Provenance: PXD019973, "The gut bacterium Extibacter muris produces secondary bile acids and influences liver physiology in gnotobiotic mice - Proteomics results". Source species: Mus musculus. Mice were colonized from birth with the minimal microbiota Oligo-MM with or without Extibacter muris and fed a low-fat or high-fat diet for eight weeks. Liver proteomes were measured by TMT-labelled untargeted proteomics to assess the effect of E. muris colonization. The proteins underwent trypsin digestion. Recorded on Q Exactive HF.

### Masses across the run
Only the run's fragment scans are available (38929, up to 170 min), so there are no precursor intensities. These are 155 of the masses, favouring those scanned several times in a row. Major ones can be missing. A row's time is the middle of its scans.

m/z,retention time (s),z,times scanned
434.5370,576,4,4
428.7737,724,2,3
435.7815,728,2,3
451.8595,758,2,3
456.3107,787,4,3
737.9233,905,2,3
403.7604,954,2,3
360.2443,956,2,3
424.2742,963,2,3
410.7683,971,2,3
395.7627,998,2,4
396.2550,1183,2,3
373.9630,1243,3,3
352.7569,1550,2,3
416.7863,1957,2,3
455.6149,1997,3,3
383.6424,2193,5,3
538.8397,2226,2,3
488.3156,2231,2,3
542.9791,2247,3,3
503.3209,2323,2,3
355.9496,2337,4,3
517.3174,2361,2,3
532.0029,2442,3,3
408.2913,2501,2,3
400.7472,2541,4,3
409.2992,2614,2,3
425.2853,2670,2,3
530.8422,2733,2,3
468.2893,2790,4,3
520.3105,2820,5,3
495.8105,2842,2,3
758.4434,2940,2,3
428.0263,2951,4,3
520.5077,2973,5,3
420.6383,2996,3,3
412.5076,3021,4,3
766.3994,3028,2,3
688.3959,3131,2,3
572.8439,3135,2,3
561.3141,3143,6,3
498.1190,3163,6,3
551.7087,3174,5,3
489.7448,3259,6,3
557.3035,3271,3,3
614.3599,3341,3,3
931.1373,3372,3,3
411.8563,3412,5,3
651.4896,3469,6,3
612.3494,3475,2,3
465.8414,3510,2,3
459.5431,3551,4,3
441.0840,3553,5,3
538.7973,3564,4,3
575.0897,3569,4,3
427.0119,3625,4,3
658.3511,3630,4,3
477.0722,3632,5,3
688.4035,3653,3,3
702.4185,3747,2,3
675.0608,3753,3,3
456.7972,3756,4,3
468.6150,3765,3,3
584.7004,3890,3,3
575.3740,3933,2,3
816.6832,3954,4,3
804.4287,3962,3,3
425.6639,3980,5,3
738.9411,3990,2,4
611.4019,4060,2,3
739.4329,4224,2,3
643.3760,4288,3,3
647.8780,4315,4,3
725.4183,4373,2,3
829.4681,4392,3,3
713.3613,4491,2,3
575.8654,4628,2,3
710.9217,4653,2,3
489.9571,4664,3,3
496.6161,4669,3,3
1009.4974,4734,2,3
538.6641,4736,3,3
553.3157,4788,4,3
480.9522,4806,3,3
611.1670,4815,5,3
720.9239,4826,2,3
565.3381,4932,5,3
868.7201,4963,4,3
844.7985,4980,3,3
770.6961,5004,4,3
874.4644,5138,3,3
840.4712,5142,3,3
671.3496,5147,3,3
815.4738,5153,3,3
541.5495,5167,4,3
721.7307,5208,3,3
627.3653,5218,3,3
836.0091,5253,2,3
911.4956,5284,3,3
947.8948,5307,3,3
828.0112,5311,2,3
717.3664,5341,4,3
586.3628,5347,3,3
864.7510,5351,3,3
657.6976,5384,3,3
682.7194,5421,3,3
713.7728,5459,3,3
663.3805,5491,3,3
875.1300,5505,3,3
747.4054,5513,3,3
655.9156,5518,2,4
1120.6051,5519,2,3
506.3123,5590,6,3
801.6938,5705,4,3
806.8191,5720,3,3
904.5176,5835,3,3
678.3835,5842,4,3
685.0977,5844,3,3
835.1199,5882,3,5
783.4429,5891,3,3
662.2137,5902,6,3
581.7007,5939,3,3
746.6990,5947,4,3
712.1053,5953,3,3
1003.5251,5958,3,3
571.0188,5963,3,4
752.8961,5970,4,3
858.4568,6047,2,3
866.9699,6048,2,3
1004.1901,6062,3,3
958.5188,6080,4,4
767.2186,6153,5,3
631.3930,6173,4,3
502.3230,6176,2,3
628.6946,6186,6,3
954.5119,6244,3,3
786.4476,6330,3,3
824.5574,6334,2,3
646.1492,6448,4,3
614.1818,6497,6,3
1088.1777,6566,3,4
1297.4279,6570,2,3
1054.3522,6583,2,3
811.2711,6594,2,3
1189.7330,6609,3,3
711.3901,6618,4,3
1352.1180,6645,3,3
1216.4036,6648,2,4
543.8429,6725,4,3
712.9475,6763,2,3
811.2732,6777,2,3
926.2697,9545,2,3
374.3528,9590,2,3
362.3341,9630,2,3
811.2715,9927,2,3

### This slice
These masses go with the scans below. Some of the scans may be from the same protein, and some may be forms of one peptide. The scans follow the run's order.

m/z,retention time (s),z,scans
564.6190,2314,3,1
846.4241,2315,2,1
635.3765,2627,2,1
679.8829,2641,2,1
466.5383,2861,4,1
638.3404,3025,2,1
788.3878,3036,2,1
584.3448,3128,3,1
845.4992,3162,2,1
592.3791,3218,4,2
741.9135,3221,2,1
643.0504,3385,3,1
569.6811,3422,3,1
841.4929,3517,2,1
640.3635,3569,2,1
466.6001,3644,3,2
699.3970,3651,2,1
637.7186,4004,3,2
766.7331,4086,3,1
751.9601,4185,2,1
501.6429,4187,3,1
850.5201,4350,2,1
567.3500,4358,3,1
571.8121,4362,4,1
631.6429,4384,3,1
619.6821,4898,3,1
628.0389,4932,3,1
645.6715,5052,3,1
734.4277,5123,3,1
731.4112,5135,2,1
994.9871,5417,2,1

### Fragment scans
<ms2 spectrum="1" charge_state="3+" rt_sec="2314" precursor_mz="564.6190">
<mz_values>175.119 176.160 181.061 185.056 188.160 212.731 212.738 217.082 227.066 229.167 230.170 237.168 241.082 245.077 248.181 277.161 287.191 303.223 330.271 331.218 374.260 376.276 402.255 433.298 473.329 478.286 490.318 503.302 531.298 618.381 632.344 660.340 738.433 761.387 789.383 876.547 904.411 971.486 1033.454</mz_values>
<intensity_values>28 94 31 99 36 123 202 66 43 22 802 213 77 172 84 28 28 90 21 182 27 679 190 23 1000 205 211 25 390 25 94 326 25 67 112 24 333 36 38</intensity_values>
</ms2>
Call: [TMT6plex]-TAEEEDEADPK[TMT6plex]
How sure: confident, 99%
Peaks accounted for:
* 376.276 = y(1)
* 473.329 = y(2)
* 237.168 = y(2)++
* 331.218 = b(1)
* 402.255 = b(2)
* 531.298 = b(3)
* 660.340 = b(4)
* 789.383 = b(5)
* 904.411 = b(6)
* 1033.454 = b(7)
* 303.223 = a(1)
* 374.260 = a(2)
* 503.302 = a(3)
* 632.344 = a(4)
* 761.387 = a(5)
* 217.082 = ED-CO internal
* 227.066 = ED-H2O internal
* 245.077 = ED internal
* 230.170 = intact tag

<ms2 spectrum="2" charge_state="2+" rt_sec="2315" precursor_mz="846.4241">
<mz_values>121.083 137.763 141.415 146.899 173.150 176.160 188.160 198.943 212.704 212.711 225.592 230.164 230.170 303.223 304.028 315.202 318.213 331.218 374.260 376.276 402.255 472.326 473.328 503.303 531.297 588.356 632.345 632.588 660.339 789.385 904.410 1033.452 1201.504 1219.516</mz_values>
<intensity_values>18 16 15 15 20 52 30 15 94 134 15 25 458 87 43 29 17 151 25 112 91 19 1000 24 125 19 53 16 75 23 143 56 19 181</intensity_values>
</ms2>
Same neutral mass as scan 1, in a different charge state and at about the same time. The peaks in common include scan 1's b(2), b(3), b(4), b(5), b(6), b(7), y(1) and y(2).
Call: [TMT6plex]-TAEEEDEADPK[TMT6plex]
How sure: confident, 99%
Peaks accounted for:
* 376.276 = y(1)
* 473.328 = y(2)
* 588.356 = y(3)
* 331.218 = b(1)
* 402.255 = b(2)
* 531.297 = b(3)
* 660.339 = b(4)
* 789.385 = b(5)
* 904.410 = b(6)
* 1033.452 = b(7)
* 1219.516 = b(9)
* 1201.504 = b(9)-H2O
* 303.223 = a(1)
* 374.260 = a(2)
* 503.303 = a(3)
* 632.345 = a(4)
* 230.170 = intact tag

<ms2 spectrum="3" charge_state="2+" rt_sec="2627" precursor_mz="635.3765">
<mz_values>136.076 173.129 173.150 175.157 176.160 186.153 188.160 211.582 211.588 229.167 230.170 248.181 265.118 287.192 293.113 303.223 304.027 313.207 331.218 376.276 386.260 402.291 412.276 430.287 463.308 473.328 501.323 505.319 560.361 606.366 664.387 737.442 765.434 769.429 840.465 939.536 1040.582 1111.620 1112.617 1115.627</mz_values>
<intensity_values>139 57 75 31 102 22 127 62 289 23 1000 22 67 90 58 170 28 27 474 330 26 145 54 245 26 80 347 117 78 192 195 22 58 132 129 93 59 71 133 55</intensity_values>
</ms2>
Call: [TMT6plex]-TVAYTEK[TMT6plex]
How sure: confident, 99%
Peaks accounted for:
* 376.276 = y(1)
* 505.319 = y(2)
* 606.366 = y(3)
* 769.429 = y(4)
* 840.465 = y(5)
* 939.536 = y(6)
* 331.218 = b(1)
* 430.287 = b(2)
* 501.323 = b(3)
* 664.387 = b(4)
* 765.434 = b(5)
* 412.276 = b(2)-H2O
* 303.223 = a(1)
* 402.291 = a(2)
* 473.328 = a(3)
* 737.442 = a(5)
* 265.118 = YT internal
* 136.076 = imm(Y)
* 230.170 = intact tag

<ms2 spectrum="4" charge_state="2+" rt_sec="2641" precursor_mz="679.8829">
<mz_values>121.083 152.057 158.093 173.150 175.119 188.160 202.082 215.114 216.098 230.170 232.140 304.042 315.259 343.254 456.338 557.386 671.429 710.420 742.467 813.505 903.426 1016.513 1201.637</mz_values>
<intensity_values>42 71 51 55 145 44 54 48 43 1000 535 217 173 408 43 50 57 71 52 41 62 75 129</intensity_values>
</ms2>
Call: [TMT6plex]-IITGGAAAQDGR
How sure: confident, 99%
Peaks accounted for:
* 175.119 = y(1)
* 232.140 = y(2)
* 903.426 = y(10)
* 1016.513 = y(11)
* 343.254 = b(1)
* 456.338 = b(2)
* 557.386 = b(3)
* 671.429 = b(5)
* 742.467 = b(6)
* 813.505 = b(7)
* 158.093 = y(1)-NH3
* 215.114 = y(2)-NH3
* 315.259 = a(1)
* 216.098 = TGG internal
* 230.170 = intact tag

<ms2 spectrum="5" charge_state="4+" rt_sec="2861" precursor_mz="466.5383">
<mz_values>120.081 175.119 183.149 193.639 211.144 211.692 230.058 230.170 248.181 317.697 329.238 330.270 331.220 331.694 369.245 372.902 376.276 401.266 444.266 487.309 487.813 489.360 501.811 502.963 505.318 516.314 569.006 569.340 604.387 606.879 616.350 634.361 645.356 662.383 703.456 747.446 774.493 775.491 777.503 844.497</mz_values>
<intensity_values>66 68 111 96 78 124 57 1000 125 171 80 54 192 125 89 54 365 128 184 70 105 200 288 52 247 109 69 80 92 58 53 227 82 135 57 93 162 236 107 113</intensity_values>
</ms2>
Call: [TMT6plex]-RFEK[TMT6plex]PLEEK[TMT6plex]
How sure: confident, 99%
Peaks accounted for:
* 376.276 = y(1)
* 505.318 = y(2)
* 634.361 = y(3)
* 747.446 = y(4)
* 844.497 = y(5)
* 193.639 = b(1)++
* 662.383 = b(3)
* 331.694 = b(3)++
* 372.902 = b(5)+++
* 487.309 = y(2)-H2O
* 616.350 = y(3)-H2O
* 516.314 = b(2)-NH3
* 645.356 = b(3)-NH3
* 501.811 = b(4)-NH3++
* 606.879 = b(6)-NH3++
* 183.149 = PL-CO internal
* 211.144 = PL internal
* 120.081 = imm(F)
* 230.170 = intact tag

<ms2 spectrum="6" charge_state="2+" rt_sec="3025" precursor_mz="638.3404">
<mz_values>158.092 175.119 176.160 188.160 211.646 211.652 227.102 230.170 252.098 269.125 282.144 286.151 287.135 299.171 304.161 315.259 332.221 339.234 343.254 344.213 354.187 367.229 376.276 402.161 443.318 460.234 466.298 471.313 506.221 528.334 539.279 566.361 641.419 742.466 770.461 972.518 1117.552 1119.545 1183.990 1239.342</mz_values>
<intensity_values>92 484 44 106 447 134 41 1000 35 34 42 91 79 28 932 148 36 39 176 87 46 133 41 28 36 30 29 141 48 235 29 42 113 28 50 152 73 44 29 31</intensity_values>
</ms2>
Call: [TMT6plex]-LQGLESDER
How sure: confident, 99%
Peaks accounted for:
* 175.119 = y(1)
* 304.161 = y(2)
* 506.221 = y(4)
* 343.254 = b(1)
* 471.313 = b(2)
* 528.334 = b(3)
* 641.419 = b(4)
* 770.461 = b(5)
* 972.518 = b(7)
* 158.092 = y(1)-NH3
* 286.151 = y(2)-H2O
* 287.135 = y(2)-NH3
* 402.161 = y(3)-NH3
* 315.259 = a(1)
* 443.318 = a(2)
* 742.466 = a(5)
* 299.171 = QGL internal
* 230.170 = intact tag

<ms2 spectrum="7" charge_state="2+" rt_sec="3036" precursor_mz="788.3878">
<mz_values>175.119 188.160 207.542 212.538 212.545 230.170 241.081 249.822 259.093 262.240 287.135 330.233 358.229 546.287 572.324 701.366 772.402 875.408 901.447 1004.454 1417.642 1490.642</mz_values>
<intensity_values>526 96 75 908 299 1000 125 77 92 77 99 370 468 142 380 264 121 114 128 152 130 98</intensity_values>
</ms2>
Call: [TMT6plex]-QVDEAEEEIER
How sure: confident, 99%
Peaks accounted for:
* 175.119 = y(1)
* 546.287 = y(4)
* 875.408 = y(7)
* 1004.454 = y(8)
* 358.229 = b(1)
* 572.324 = b(3)
* 701.366 = b(4)
* 772.402 = b(5)
* 901.447 = b(6)
* 287.135 = y(2)-NH3
* 330.233 = a(1)
* 241.081 = EE-H2O internal
* 259.093 = EE internal
* 230.170 = intact tag

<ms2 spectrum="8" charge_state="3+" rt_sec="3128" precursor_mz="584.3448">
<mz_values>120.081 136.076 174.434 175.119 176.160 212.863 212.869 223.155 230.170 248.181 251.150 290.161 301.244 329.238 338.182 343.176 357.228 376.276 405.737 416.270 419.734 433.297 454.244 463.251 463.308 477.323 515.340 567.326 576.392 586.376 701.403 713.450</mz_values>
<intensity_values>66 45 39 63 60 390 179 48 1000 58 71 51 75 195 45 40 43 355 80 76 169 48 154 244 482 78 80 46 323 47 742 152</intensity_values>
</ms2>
Call: [TMT6plex]-VSVADHSLHLSK[TMT6plex]
How sure: confident, 99%
Peaks accounted for:
* 376.276 = y(1)
* 463.308 = y(2)
* 576.392 = y(3)
* 713.450 = y(4)
* 357.228 = y(4)++
* 329.238 = b(1)
* 416.270 = b(2)
* 515.340 = b(3)
* 586.376 = b(4)
* 701.403 = b(5)
* 419.734 = b(6)++
* 463.251 = b(7)++
* 223.155 = y(2)-H2O++
* 454.244 = b(7)-H2O++
* 301.244 = a(1)
* 251.150 = LH internal
* 338.182 = HSL internal
* 230.170 = intact tag

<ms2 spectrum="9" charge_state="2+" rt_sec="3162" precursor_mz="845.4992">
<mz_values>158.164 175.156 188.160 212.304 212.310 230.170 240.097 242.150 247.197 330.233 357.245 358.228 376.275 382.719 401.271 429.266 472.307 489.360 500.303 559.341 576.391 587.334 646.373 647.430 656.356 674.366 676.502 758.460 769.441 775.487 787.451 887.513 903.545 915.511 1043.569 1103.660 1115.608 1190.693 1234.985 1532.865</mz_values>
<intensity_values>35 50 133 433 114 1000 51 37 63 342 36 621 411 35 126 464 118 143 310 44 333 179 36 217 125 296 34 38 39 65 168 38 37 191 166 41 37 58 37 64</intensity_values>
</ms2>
Call: [TMT6plex]-QAASSLQQASLK[TMT6plex]
How sure: confident, 99%
Peaks accounted for:
* 376.275 = y(1)
* 489.360 = y(2)
* 576.391 = y(3)
* 647.430 = y(4)
* 775.487 = y(5)
* 903.545 = y(6)
* 1103.660 = y(8)
* 1190.693 = y(9)
* 358.228 = b(1)
* 429.266 = b(2)
* 500.303 = b(3)
* 587.334 = b(4)
* 674.366 = b(5)
* 787.451 = b(6)
* 915.511 = b(7)
* 1043.569 = b(8)
* 758.460 = y(5)-NH3
* 656.356 = b(5)-H2O
* 769.441 = b(6)-H2O
* 330.233 = a(1)
* 401.271 = a(2)
* 472.307 = a(3)
* 559.341 = a(4)
* 646.373 = a(5)
* 887.513 = a(7)
* 242.150 = LQ internal
* 230.170 = intact tag

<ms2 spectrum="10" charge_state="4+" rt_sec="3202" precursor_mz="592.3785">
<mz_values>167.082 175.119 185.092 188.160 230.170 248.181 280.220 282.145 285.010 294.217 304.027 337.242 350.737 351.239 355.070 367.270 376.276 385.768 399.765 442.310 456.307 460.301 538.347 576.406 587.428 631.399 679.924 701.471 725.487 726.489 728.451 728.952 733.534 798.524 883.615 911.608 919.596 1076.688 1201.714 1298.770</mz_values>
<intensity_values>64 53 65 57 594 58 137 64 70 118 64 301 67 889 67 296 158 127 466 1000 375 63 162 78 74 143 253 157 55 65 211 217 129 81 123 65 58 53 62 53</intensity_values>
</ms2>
Call: [TMT6plex]-K[TMT6plex]NPLPPSVGVADK[TMT6plex]K[TMT6plex]
How sure: confident, 99%
Peaks accounted for:
* 376.276 = y(1)
* 733.534 = y(2)
* 367.270 = y(2)++
* 919.596 = y(4)
* 460.301 = y(4)++
* 538.347 = y(6)++
* 631.399 = y(8)++
* 679.924 = y(9)++
* 728.451 = y(10)++
* 587.428 = b(1)
* 294.217 = b(1)++
* 701.471 = b(2)
* 351.239 = b(2)++
* 798.524 = b(3)
* 399.765 = b(3)++
* 911.608 = b(4)
* 456.307 = b(4)++
* 883.615 = a(4)
* 167.082 = PS-H2O internal
* 185.092 = PS internal
* 282.145 = PPS internal
* 230.170 = intact tag
* 728.952 = y(10)++ isotope

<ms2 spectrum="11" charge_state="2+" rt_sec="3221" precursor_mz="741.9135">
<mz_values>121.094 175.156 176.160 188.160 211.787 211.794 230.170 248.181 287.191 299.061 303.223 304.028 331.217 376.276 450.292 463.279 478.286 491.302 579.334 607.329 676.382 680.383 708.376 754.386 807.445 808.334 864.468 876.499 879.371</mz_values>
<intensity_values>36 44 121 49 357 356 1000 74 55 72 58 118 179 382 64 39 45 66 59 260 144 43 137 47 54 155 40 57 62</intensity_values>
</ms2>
Call: [TMT6plex]-TFETVGQDK[TMT6plex]
How sure: confident, 99%
Peaks accounted for:
* 376.276 = y(1)
* 491.302 = y(2)
* 676.382 = y(4)
* 876.499 = y(6)
* 331.217 = b(1)
* 478.286 = b(2)
* 607.329 = b(3)
* 708.376 = b(4)
* 807.445 = b(5)
* 864.468 = b(6)
* 303.223 = a(1)
* 450.292 = a(2)
* 579.334 = a(3)
* 680.383 = a(4)
* 230.170 = intact tag

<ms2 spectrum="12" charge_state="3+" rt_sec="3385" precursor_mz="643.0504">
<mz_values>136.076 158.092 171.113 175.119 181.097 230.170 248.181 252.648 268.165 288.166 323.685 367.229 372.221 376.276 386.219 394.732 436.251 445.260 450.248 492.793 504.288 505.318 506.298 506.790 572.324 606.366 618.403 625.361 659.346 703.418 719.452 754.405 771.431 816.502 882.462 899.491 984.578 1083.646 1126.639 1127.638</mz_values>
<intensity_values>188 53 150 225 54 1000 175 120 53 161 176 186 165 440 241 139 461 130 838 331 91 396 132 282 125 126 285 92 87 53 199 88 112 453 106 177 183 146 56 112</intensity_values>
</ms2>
Call: [TMT6plex]-RQQEQLVPTLEK[TMT6plex]
How sure: confident, 99%
Peaks accounted for:
* 376.276 = y(1)
* 505.318 = y(2)
* 618.403 = y(3)
* 719.452 = y(4)
* 816.502 = y(5)
* 771.431 = b(4)
* 386.219 = b(4)++
* 899.491 = b(5)
* 450.248 = b(5)++
* 506.790 = b(6)++
* 625.361 = b(3)-NH3
* 754.405 = b(4)-NH3
* 882.462 = b(5)-NH3
* 230.170 = intact tag

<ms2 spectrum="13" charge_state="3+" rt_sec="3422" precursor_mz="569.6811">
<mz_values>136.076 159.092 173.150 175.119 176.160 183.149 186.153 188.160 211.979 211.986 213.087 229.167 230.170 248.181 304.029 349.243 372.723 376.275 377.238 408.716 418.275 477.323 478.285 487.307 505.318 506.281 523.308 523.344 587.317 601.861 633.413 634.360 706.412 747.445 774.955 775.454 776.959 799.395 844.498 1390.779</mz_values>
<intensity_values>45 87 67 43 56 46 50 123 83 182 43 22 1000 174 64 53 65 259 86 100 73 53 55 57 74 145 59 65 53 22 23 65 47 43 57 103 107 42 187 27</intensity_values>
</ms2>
Against scan 5, the neutral mass is about 156.10 Da lighter. The peaks in common include that scan's y(1), y(2), y(3), y(4) and y(5). Moved by the same mass: scan 5's b(3) to 506.281 (b(2) here).
Call: [TMT6plex]-FEK[TMT6plex]PLEEK[TMT6plex]
How sure: confident, 99%
Peaks accounted for:
* 376.275 = y(1)
* 505.318 = y(2)
* 634.360 = y(3)
* 747.445 = y(4)
* 844.498 = y(5)
* 377.238 = b(1)
* 506.281 = b(2)
* 601.861 = b(6)++
* 487.307 = y(2)-H2O
* 349.243 = a(1)
* 478.285 = a(2)
* 230.170 = intact tag

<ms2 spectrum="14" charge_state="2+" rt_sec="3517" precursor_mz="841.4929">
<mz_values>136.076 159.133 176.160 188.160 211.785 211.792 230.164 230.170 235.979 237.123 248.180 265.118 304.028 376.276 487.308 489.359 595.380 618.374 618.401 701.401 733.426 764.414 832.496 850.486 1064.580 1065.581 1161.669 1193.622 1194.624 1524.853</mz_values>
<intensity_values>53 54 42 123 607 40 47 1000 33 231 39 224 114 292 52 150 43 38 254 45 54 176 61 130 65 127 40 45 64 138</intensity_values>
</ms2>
Call: TYVEK[TMT6plex]VDELK[TMT6plex]
How sure: confident, 99%
Peaks accounted for:
* 376.276 = y(1)
* 489.359 = y(2)
* 618.401 = y(3)
* 733.426 = y(4)
* 832.496 = y(5)
* 595.380 = y(6)++
* 265.118 = b(2)
* 850.486 = b(5)
* 1064.580 = b(7)
* 1193.622 = b(8)
* 237.123 = a(2)
* 701.401 = EK[TMT6plex]VD internal
* 136.076 = imm(Y)
* 230.170 = intact tag
* 1194.624 = b(8) isotope

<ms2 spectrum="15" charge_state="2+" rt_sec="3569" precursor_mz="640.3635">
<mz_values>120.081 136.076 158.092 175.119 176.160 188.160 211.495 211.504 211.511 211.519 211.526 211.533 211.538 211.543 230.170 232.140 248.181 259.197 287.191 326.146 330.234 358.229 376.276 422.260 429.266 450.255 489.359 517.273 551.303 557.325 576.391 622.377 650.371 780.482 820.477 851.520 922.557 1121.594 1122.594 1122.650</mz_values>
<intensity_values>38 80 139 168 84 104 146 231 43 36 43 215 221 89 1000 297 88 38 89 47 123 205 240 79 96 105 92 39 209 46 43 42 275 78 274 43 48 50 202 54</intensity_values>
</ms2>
Call: [TMT6plex]-GYTVLGVEGR
How sure: confident, 99%
Peaks accounted for:
* 175.119 = y(1)
* 232.140 = y(2)
* 517.273 = y(5)
* 287.191 = b(1)
* 450.255 = b(2)
* 551.303 = b(3)
* 650.371 = b(4)
* 820.477 = b(6)
* 158.092 = y(1)-NH3
* 259.197 = a(1)
* 422.260 = a(2)
* 622.377 = a(4)
* 136.076 = imm(Y)
* 230.170 = intact tag
Likely also present: [TMT6plex]-QAAGFSLK[TMT6plex] (2+, m/z 640.39): y(1) 376.276, b(2) 429.266, y(2) 489.359, b(4) 557.325, y(3) 576.391, y(5) 780.482, y(6) 851.520, y(7) 922.557

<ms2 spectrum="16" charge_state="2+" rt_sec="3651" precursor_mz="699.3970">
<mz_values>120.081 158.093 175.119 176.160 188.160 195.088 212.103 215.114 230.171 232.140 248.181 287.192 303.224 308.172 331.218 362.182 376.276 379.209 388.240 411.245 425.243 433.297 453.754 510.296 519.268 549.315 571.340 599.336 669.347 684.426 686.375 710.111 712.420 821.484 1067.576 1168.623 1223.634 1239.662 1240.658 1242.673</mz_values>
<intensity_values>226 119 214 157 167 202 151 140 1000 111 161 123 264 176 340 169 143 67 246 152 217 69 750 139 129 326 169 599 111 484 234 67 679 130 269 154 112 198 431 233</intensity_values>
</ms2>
Call: [TMT6plex]-TGPNLHGLFGR
How sure: confident, 99%
Peaks accounted for:
* 175.119 = y(1)
* 232.140 = y(2)
* 379.209 = y(3)
* 549.315 = y(5)
* 686.375 = y(6)
* 1067.576 = y(10)
* 331.218 = b(1)
* 388.240 = b(2)
* 599.336 = b(4)
* 712.420 = b(5)
* 425.243 = b(6)++
* 453.754 = b(7)++
* 510.296 = b(8)++
* 158.093 = y(1)-NH3
* 215.114 = y(2)-NH3
* 362.182 = y(3)-NH3
* 669.347 = y(6)-NH3
* 303.224 = a(1)
* 571.340 = a(4)
* 684.426 = a(5)
* 195.088 = HG internal
* 212.103 = PN internal
* 308.172 = LHG internal
* 519.268 = PNLHG internal
* 120.081 = imm(F)
* 230.171 = intact tag

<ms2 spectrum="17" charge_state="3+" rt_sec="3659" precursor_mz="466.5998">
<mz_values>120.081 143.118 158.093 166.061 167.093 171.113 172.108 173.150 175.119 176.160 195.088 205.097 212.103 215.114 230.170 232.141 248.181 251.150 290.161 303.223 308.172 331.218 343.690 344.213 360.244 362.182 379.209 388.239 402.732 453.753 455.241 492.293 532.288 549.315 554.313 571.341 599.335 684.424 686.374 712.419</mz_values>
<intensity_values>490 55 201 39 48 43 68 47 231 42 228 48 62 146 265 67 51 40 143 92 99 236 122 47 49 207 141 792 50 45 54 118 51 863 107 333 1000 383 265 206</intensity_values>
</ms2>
The same neutral mass as scan 16, at another charge and at about the same time. Recurring here: scan 16's b(4), b(5), b(7)++, y(1), y(2), y(3), y(5) and y(6).
Call: [TMT6plex]-TGPNLHGLFGR
How sure: confident, 99%
Peaks accounted for:
* 175.119 = y(1)
* 232.141 = y(2)
* 379.209 = y(3)
* 492.293 = y(4)
* 549.315 = y(5)
* 686.374 = y(6)
* 343.690 = y(6)++
* 331.218 = b(1)
* 388.239 = b(2)
* 599.335 = b(4)
* 712.419 = b(5)
* 453.753 = b(7)++
* 158.093 = y(1)-NH3
* 215.114 = y(2)-NH3
* 362.182 = y(3)-NH3
* 532.288 = y(5)-NH3
* 303.223 = a(1)
* 360.244 = a(2)
* 571.341 = a(4)
* 684.424 = a(5)
* 143.118 = GL-CO internal
* 167.093 = HG-CO internal
* 171.113 = GL internal
* 195.088 = HG internal
* 205.097 = FG internal
* 212.103 = PN internal
* 251.150 = LH internal
* 308.172 = LHG internal
* 455.241 = HGLF internal
* 120.081 = imm(F)
* 230.170 = intact tag

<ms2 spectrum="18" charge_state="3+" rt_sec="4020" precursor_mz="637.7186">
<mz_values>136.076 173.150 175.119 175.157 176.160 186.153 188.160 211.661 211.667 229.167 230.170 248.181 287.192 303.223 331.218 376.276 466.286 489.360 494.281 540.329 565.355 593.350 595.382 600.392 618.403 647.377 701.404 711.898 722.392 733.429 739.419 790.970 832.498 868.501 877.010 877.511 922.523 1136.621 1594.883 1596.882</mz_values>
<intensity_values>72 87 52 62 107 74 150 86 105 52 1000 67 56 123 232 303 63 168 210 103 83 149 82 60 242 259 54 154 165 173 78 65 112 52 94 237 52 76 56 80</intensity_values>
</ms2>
Relative to scan 14, this peptide measures about 229.16 Da heavier. The peaks in common include that scan's y(1), y(2), y(3), y(4), y(5) and y(6)++. Shifted by that mass: that scan's b(2) to 494.281.
Call: [TMT6plex]-TYVEK[TMT6plex]VDELK[TMT6plex]
How sure: confident, 99%
Peaks accounted for:
* 376.276 = y(1)
* 489.360 = y(2)
* 618.403 = y(3)
* 733.429 = y(4)
* 832.498 = y(5)
* 595.382 = y(6)++
* 790.970 = y(9)++
* 331.218 = b(1)
* 494.281 = b(2)
* 593.350 = b(3)
* 722.392 = b(4)
* 540.329 = b(5)++
* 647.377 = b(7)++
* 711.898 = b(8)++
* 600.392 = y(3)-H2O
* 303.223 = a(1)
* 466.286 = a(2)
* 565.355 = a(3)
* 701.404 = EK[TMT6plex]VD internal
* 136.076 = imm(Y)
* 230.170 = intact tag

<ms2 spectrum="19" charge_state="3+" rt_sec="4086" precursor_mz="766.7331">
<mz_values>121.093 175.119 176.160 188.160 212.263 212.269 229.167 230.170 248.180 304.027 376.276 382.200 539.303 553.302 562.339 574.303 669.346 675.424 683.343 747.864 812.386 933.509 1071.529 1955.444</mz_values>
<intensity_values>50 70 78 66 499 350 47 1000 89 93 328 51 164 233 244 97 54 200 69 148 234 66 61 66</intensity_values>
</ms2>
Call: [TMT6plex]-MEK[TMT6plex]EEMEEELGEK[TMT6plex]
How sure: confident, 99%
Peaks accounted for:
* 376.276 = y(1)
* 562.339 = y(3)
* 675.424 = y(4)
* 933.509 = y(6)
* 553.302 = b(5)++
* 683.343 = b(7)++
* 747.864 = b(8)++
* 812.386 = b(9)++
* 230.170 = intact tag

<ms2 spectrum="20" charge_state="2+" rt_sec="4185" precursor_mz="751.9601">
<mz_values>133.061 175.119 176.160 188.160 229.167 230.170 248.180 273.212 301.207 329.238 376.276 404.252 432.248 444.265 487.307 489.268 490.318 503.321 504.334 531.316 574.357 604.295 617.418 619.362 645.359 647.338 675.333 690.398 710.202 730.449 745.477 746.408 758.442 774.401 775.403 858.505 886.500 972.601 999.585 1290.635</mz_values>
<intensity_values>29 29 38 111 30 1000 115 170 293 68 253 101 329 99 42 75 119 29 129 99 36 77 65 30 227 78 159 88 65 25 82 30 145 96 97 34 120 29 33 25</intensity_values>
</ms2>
Call: [TMT6plex]-AMVNLQIQK[TMT6plex]
How sure: confident, 99%
Peaks accounted for:
* 376.276 = y(1)
* 504.334 = y(2)
* 617.418 = y(3)
* 745.477 = y(4)
* 972.601 = y(6)
* 301.207 = b(1)
* 432.248 = b(2)
* 531.316 = b(3)
* 645.359 = b(4)
* 758.442 = b(5)
* 886.500 = b(6)
* 999.585 = b(7)
* 487.307 = y(2)-NH3
* 273.212 = a(1)
* 404.252 = a(2)
* 503.321 = a(3)
* 730.449 = a(5)
* 858.505 = a(6)
* 230.170 = intact tag

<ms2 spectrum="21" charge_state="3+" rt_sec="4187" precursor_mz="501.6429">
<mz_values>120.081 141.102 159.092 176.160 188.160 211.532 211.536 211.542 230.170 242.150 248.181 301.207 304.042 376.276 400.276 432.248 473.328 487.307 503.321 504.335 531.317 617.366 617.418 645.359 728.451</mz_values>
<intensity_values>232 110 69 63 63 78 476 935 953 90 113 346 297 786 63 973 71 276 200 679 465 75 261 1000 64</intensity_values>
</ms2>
The same neutral mass as scan 20, at another charge and at about the same time. Recurring here: scan 20's b(1), b(2), b(3), b(4), y(1), y(2) and y(3).
Call: [TMT6plex]-AMVNLQIQK[TMT6plex]
How sure: confident, 99%
Peaks accounted for:
* 376.276 = y(1)
* 504.335 = y(2)
* 617.418 = y(3)
* 301.207 = b(1)
* 432.248 = b(2)
* 531.317 = b(3)
* 645.359 = b(4)
* 487.307 = y(2)-NH3
* 728.451 = y(4)-NH3
* 503.321 = a(3)
* 617.366 = a(4)
* 242.150 = LQ internal
* 230.170 = intact tag

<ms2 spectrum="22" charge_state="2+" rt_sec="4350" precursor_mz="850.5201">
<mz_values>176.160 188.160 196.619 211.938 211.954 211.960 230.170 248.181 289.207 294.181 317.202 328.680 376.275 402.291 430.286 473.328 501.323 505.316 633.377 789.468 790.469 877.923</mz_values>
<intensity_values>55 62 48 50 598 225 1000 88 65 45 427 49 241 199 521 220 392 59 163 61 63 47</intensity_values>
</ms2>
Call: [TMT6plex]-SLAPLTVGVQEK[TMT6plex]
How sure: confident, 99%
Peaks accounted for:
* 376.275 = y(1)
* 505.316 = y(2)
* 633.377 = y(3)
* 789.468 = y(5)
* 317.202 = b(1)
* 430.286 = b(2)
* 501.323 = b(3)
* 289.207 = a(1)
* 402.291 = a(2)
* 473.328 = a(3)
* 230.170 = intact tag

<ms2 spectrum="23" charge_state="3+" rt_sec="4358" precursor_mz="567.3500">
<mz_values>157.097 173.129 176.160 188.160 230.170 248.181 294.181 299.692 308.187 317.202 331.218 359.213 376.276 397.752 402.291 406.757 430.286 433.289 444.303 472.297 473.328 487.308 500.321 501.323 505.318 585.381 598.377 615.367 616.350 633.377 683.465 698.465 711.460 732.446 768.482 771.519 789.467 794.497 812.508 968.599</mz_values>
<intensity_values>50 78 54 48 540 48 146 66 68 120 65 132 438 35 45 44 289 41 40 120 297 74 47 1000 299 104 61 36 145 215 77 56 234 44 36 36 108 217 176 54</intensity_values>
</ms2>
The same neutral mass as scan 22, at another charge and at about the same time. Recurring here: scan 22's b(1), b(2), b(3), y(1), y(2), y(3) and y(5).
Call: [TMT6plex]-SLAPLTVGVQEK[TMT6plex]
How sure: confident, 99%
Peaks accounted for:
* 376.276 = y(1)
* 505.318 = y(2)
* 633.377 = y(3)
* 732.446 = y(4)
* 789.467 = y(5)
* 317.202 = b(1)
* 430.286 = b(2)
* 501.323 = b(3)
* 598.377 = b(4)
* 711.460 = b(5)
* 812.508 = b(6)
* 968.599 = b(8)
* 487.308 = y(2)-H2O
* 615.367 = y(3)-H2O
* 616.350 = y(3)-NH3
* 308.187 = y(3)-H2O++
* 794.497 = b(6)-H2O
* 402.291 = a(2)
* 473.328 = a(3)
* 683.465 = a(5)
* 157.097 = VG internal
* 230.170 = intact tag

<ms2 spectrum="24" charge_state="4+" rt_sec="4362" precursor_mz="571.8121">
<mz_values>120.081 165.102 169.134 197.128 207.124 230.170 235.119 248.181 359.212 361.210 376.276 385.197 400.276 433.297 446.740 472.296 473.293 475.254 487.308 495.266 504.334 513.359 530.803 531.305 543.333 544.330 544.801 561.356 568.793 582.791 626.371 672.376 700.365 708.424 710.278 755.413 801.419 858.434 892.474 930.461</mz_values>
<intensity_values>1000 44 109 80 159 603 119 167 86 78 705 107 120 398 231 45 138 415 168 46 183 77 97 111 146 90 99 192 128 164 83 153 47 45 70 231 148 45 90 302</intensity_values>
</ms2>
Call: [TMT6plex]-ELAEEEPHLVEQFQK[TMT6plex]
How sure: confident, 99%
Peaks accounted for:
* 376.276 = y(1)
* 504.334 = y(2)
* 359.212 = b(1)
* 472.296 = b(2)
* 543.333 = b(3)
* 672.376 = b(4)
* 801.419 = b(5)
* 930.461 = b(6)
* 582.791 = b(8)++
* 487.308 = y(2)-NH3
* 207.124 = PH-CO internal
* 235.119 = PH internal
* 120.081 = imm(F)
* 230.170 = intact tag
Likely also present: [TMT6plex]-MNPQSAFFQGK[TMT6plex] (3+, m/z 571.64): y(2) 433.297, b(2) 475.254, y(3) 561.356, b(4) 700.365, y(4) 708.424, b(6) 858.434

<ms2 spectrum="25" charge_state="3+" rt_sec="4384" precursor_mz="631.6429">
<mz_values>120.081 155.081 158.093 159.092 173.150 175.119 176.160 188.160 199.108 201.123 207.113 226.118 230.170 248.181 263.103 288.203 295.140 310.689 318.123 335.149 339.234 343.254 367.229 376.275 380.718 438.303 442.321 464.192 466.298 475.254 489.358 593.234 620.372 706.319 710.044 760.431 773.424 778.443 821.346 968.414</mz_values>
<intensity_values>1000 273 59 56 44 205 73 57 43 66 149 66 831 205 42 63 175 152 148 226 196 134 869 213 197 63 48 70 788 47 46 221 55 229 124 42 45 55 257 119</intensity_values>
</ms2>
Call: [TMT6plex]-HVPGASFFDIEEC[Carbamidomethyl]R
How sure: confident, 99%
Peaks accounted for:
* 175.119 = y(1)
* 335.149 = y(2)
* 464.192 = y(3)
* 593.234 = y(4)
* 706.319 = y(5)
* 821.346 = y(6)
* 968.414 = y(7)
* 367.229 = b(1)
* 466.298 = b(2)
* 620.372 = b(4)
* 310.689 = b(4)++
* 778.443 = b(6)
* 158.093 = y(1)-NH3
* 318.123 = y(2)-NH3
* 760.431 = b(6)-H2O
* 380.718 = b(6)-H2O++
* 339.234 = a(1)
* 438.303 = a(2)
* 155.081 = PG internal
* 226.118 = PGA internal
* 263.103 = FD internal
* 120.081 = imm(F)
* 230.170 = intact tag

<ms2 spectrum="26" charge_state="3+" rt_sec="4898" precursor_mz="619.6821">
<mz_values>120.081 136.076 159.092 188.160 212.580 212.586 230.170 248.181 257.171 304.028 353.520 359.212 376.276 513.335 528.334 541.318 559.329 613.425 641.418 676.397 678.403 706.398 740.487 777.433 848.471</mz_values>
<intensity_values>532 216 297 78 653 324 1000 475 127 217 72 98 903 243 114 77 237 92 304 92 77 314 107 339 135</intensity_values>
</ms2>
Call: [TMT6plex]-ELSFAAVSFYHK[TMT6plex]
How sure: confident, 99%
Peaks accounted for:
* 376.276 = y(1)
* 513.335 = y(2)
* 257.171 = y(2)++
* 676.397 = y(3)
* 359.212 = b(1)
* 559.329 = b(3)
* 706.398 = b(4)
* 777.433 = b(5)
* 848.471 = b(6)
* 541.318 = b(3)-H2O
* 678.403 = a(4)
* 120.081 = imm(F)
* 136.076 = imm(Y)
* 230.170 = intact tag

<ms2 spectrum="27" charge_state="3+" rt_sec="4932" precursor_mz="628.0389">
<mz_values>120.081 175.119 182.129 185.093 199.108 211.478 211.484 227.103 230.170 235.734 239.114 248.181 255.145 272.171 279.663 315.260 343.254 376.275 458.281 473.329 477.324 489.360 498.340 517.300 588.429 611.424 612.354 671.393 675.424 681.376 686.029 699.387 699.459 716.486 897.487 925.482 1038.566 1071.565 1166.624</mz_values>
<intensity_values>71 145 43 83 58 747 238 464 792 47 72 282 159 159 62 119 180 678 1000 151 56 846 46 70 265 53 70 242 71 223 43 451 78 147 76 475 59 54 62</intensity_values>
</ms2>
Call: [TMT6plex]-LDPGSPELQQVLK[TMT6plex]
How sure: confident, 99%
Peaks accounted for:
* 376.275 = y(1)
* 489.360 = y(2)
* 588.429 = y(3)
* 716.486 = y(4)
* 343.254 = b(1)
* 458.281 = b(2)
* 612.354 = b(4)
* 699.387 = b(5)
* 925.482 = b(7)
* 1038.566 = b(8)
* 1166.624 = b(9)
* 699.459 = y(4)-NH3
* 681.376 = b(5)-H2O
* 315.260 = a(1)
* 671.393 = a(5)
* 897.487 = a(7)
* 185.093 = SP internal
* 199.108 = PE-CO internal
* 227.103 = PE internal
* 230.170 = intact tag

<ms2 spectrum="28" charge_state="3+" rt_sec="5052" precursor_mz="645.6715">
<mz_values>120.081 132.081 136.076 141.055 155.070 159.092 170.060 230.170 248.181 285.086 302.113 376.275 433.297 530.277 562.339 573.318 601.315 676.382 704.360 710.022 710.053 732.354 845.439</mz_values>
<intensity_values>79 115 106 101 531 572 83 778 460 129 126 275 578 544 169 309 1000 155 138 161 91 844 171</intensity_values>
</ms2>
Call: [TMT6plex]-DGQAMLWDLNEGK[TMT6plex]
How sure: confident, 99%
Peaks accounted for:
* 376.275 = y(1)
* 433.297 = y(2)
* 562.339 = y(3)
* 676.382 = y(4)
* 530.277 = b(3)
* 601.315 = b(4)
* 732.354 = b(5)
* 845.439 = b(6)
* 573.318 = a(4)
* 704.360 = a(5)
* 302.113 = WD internal
* 159.092 = imm(W)
* 230.170 = intact tag

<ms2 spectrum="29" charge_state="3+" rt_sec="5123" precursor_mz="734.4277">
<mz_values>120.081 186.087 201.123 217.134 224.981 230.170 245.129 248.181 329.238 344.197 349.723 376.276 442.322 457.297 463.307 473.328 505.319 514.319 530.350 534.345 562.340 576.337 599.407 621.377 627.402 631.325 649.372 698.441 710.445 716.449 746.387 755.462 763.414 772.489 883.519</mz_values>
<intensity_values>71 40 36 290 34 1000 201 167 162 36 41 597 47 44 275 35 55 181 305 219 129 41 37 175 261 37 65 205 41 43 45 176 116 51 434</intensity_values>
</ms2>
Call: [TMT6plex]-VQGIAGQPFVVLNSGEK[TMT6plex]
How sure: confident, 99%
Peaks accounted for:
* 376.276 = y(1)
* 505.319 = y(2)
* 562.340 = y(3)
* 649.372 = y(4)
* 763.414 = y(5)
* 329.238 = b(1)
* 457.297 = b(2)
* 514.319 = b(3)
* 627.402 = b(4)
* 698.441 = b(5)
* 755.462 = b(6)
* 883.519 = b(7)
* 746.387 = y(5)-NH3
* 599.407 = a(4)
* 186.087 = QG internal
* 217.134 = PF-CO internal
* 245.129 = PF internal
* 344.197 = PFV internal
* 120.081 = imm(F)
* 230.170 = intact tag

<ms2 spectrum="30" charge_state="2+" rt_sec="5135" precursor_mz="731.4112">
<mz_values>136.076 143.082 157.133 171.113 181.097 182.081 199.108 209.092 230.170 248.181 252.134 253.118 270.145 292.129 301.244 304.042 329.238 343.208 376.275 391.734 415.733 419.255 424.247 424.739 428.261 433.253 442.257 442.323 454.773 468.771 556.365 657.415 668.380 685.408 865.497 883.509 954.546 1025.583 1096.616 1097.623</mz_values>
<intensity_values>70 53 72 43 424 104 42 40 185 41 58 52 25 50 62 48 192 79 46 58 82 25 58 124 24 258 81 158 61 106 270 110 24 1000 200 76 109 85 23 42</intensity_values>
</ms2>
Call: [TMT6plex]-VINEPTAAALAY
How sure: confident, 99%
Peaks accounted for:
* 182.081 = y(1)
* 253.118 = y(2)
* 329.238 = b(1)
* 442.323 = b(2)
* 556.365 = b(3)
* 685.408 = b(4)
* 883.509 = b(6)
* 954.546 = b(7)
* 1025.583 = b(8)
* 1096.616 = b(9)
* 668.380 = b(4)-NH3
* 865.497 = b(6)-H2O
* 301.244 = a(1)
* 657.415 = a(4)
* 143.082 = AA internal
* 171.113 = PT-CO internal
* 181.097 = PT-H2O internal
* 199.108 = PT internal
* 252.134 = PTA-H2O internal
* 270.145 = PTA internal
* 136.076 = imm(Y)
* 230.170 = intact tag

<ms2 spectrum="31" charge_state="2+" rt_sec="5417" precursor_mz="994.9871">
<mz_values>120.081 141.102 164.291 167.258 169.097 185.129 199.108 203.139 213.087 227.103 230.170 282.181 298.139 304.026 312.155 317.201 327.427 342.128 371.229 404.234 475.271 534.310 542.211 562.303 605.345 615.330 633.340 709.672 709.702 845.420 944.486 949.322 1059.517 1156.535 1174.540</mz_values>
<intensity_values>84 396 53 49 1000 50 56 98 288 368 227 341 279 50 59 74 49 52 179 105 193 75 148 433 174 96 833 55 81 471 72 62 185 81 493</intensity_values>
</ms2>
Call: [TMT6plex]-SSASAPDVDDPEAFPALA
How sure: confident, 99%
Peaks accounted for:
* 203.139 = y(2)
* 371.229 = y(4)
* 317.201 = b(1)
* 404.234 = b(2)
* 475.271 = b(3)
* 562.303 = b(4)
* 633.340 = b(5)
* 845.420 = b(7)
* 944.486 = b(8)
* 1059.517 = b(9)
* 1174.540 = b(10)
* 185.129 = y(2)-H2O
* 615.330 = b(5)-H2O
* 1156.535 = b(10)-H2O
* 534.310 = a(4)
* 605.345 = a(5)
* 141.102 = AP-CO internal
* 169.097 = AP internal
* 199.108 = PE-CO internal
* 213.087 = PD internal
* 227.103 = PE internal
* 282.181 = PAL internal
* 298.139 = PEA internal
* 312.155 = PDV internal
* 342.128 = DPE internal
* 542.211 = PDVDD internal
* 120.081 = imm(F)
* 230.170 = intact tag

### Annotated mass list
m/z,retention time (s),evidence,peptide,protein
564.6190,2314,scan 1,[TMT6plex]-TAEEEDEADPK[TMT6plex],Ptms
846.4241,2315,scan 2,[TMT6plex]-TAEEEDEADPK[TMT6plex],Ptms
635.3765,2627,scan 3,[TMT6plex]-TVAYTEK[TMT6plex],Pdia3
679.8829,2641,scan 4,[TMT6plex]-IITGGAAAQDGR,Dlg1
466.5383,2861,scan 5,[TMT6plex]-RFEK[TMT6plex]PLEEK[TMT6plex],Serbp1
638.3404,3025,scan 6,[TMT6plex]-LQGLESDER,Prdx4
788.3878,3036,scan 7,[TMT6plex]-QVDEAEEEIER,Cgn
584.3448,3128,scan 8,[TMT6plex]-VSVADHSLHLSK[TMT6plex],Prdx4
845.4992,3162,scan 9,[TMT6plex]-QAASSLQQASLK[TMT6plex],Hspa9
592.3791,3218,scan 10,[TMT6plex]-K[TMT6plex]NPLPPSVGVADK[TMT6plex]K[TMT6plex],Serbp1
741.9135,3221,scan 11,[TMT6plex]-TFETVGQDK[TMT6plex],Acsf2
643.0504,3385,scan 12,[TMT6plex]-RQQEQLVPTLEK[TMT6plex],Fasn
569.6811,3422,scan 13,[TMT6plex]-FEK[TMT6plex]PLEEK[TMT6plex],Serbp1
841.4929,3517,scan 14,TYVEK[TMT6plex]VDELK[TMT6plex],Dbi
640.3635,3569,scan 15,[TMT6plex]-GYTVLGVEGR,Fasn
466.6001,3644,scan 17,[TMT6plex]-TGPNLHGLFGR,Cycs
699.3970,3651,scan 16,[TMT6plex]-TGPNLHGLFGR,Cycs
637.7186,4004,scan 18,[TMT6plex]-TYVEK[TMT6plex]VDELK[TMT6plex],Dbi
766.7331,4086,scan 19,[TMT6plex]-MEK[TMT6plex]EEMEEELGEK[TMT6plex],Cgn
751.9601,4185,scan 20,[TMT6plex]-AMVNLQIQK[TMT6plex],Cisd1
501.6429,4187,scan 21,[TMT6plex]-AMVNLQIQK[TMT6plex],Cisd1
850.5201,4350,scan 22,[TMT6plex]-SLAPLTVGVQEK[TMT6plex],Apoa4
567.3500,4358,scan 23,[TMT6plex]-SLAPLTVGVQEK[TMT6plex],Apoa4
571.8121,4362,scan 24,[TMT6plex]-ELAEEEPHLVEQFQK[TMT6plex],Pex19
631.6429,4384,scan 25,[TMT6plex]-HVPGASFFDIEEC[Carbamidomethyl]R,Tst
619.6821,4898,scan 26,[TMT6plex]-ELSFAAVSFYHK[TMT6plex],Fasn
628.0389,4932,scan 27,[TMT6plex]-LDPGSPELQQVLK[TMT6plex],Fasn
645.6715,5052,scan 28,[TMT6plex]-DGQAMLWDLNEGK[TMT6plex],Rack1
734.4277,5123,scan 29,[TMT6plex]-VQGIAGQPFVVLNSGEK[TMT6plex],Cgn
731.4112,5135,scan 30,[TMT6plex]-VINEPTAAALAY,Hspa9
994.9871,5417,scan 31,[TMT6plex]-SSASAPDVDDPEAFPALA,Serbp1

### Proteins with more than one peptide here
- Scans 5, 10, 13 and 31: 4 peptides of SERPINE1 mRNA-binding protein 1 (Serbp1, Q9CY58). These scans cover residues 79-92, 137-145 and 390-407 of its 407 residues.
- Scans 6 and 8: 2 peptides of Peroxiredoxin-4 (Prdx4, O08807). These scans cover residues 38-46 and 70-81 of its 274 residues.
- Scans 7, 19 and 29: 3 peptides of Cingulin (Cgn, P59242). These scans cover residues 51-67, 582-594 and 1101-1111 of its 1191 residues.
- Scans 9 and 30: 2 peptides of Stress-70 protein, mitochondrial (Hspa9, P38647). These scans cover residues 219-230 and 635-646 of its 679 residues.
- Scans 12, 15, 26 and 27: 4 peptides of Fatty acid synthase (Fasn, P19096). These scans cover residues 469-478, 1106-1117, 1479-1491 and 2408-2419 of its 2504 residues.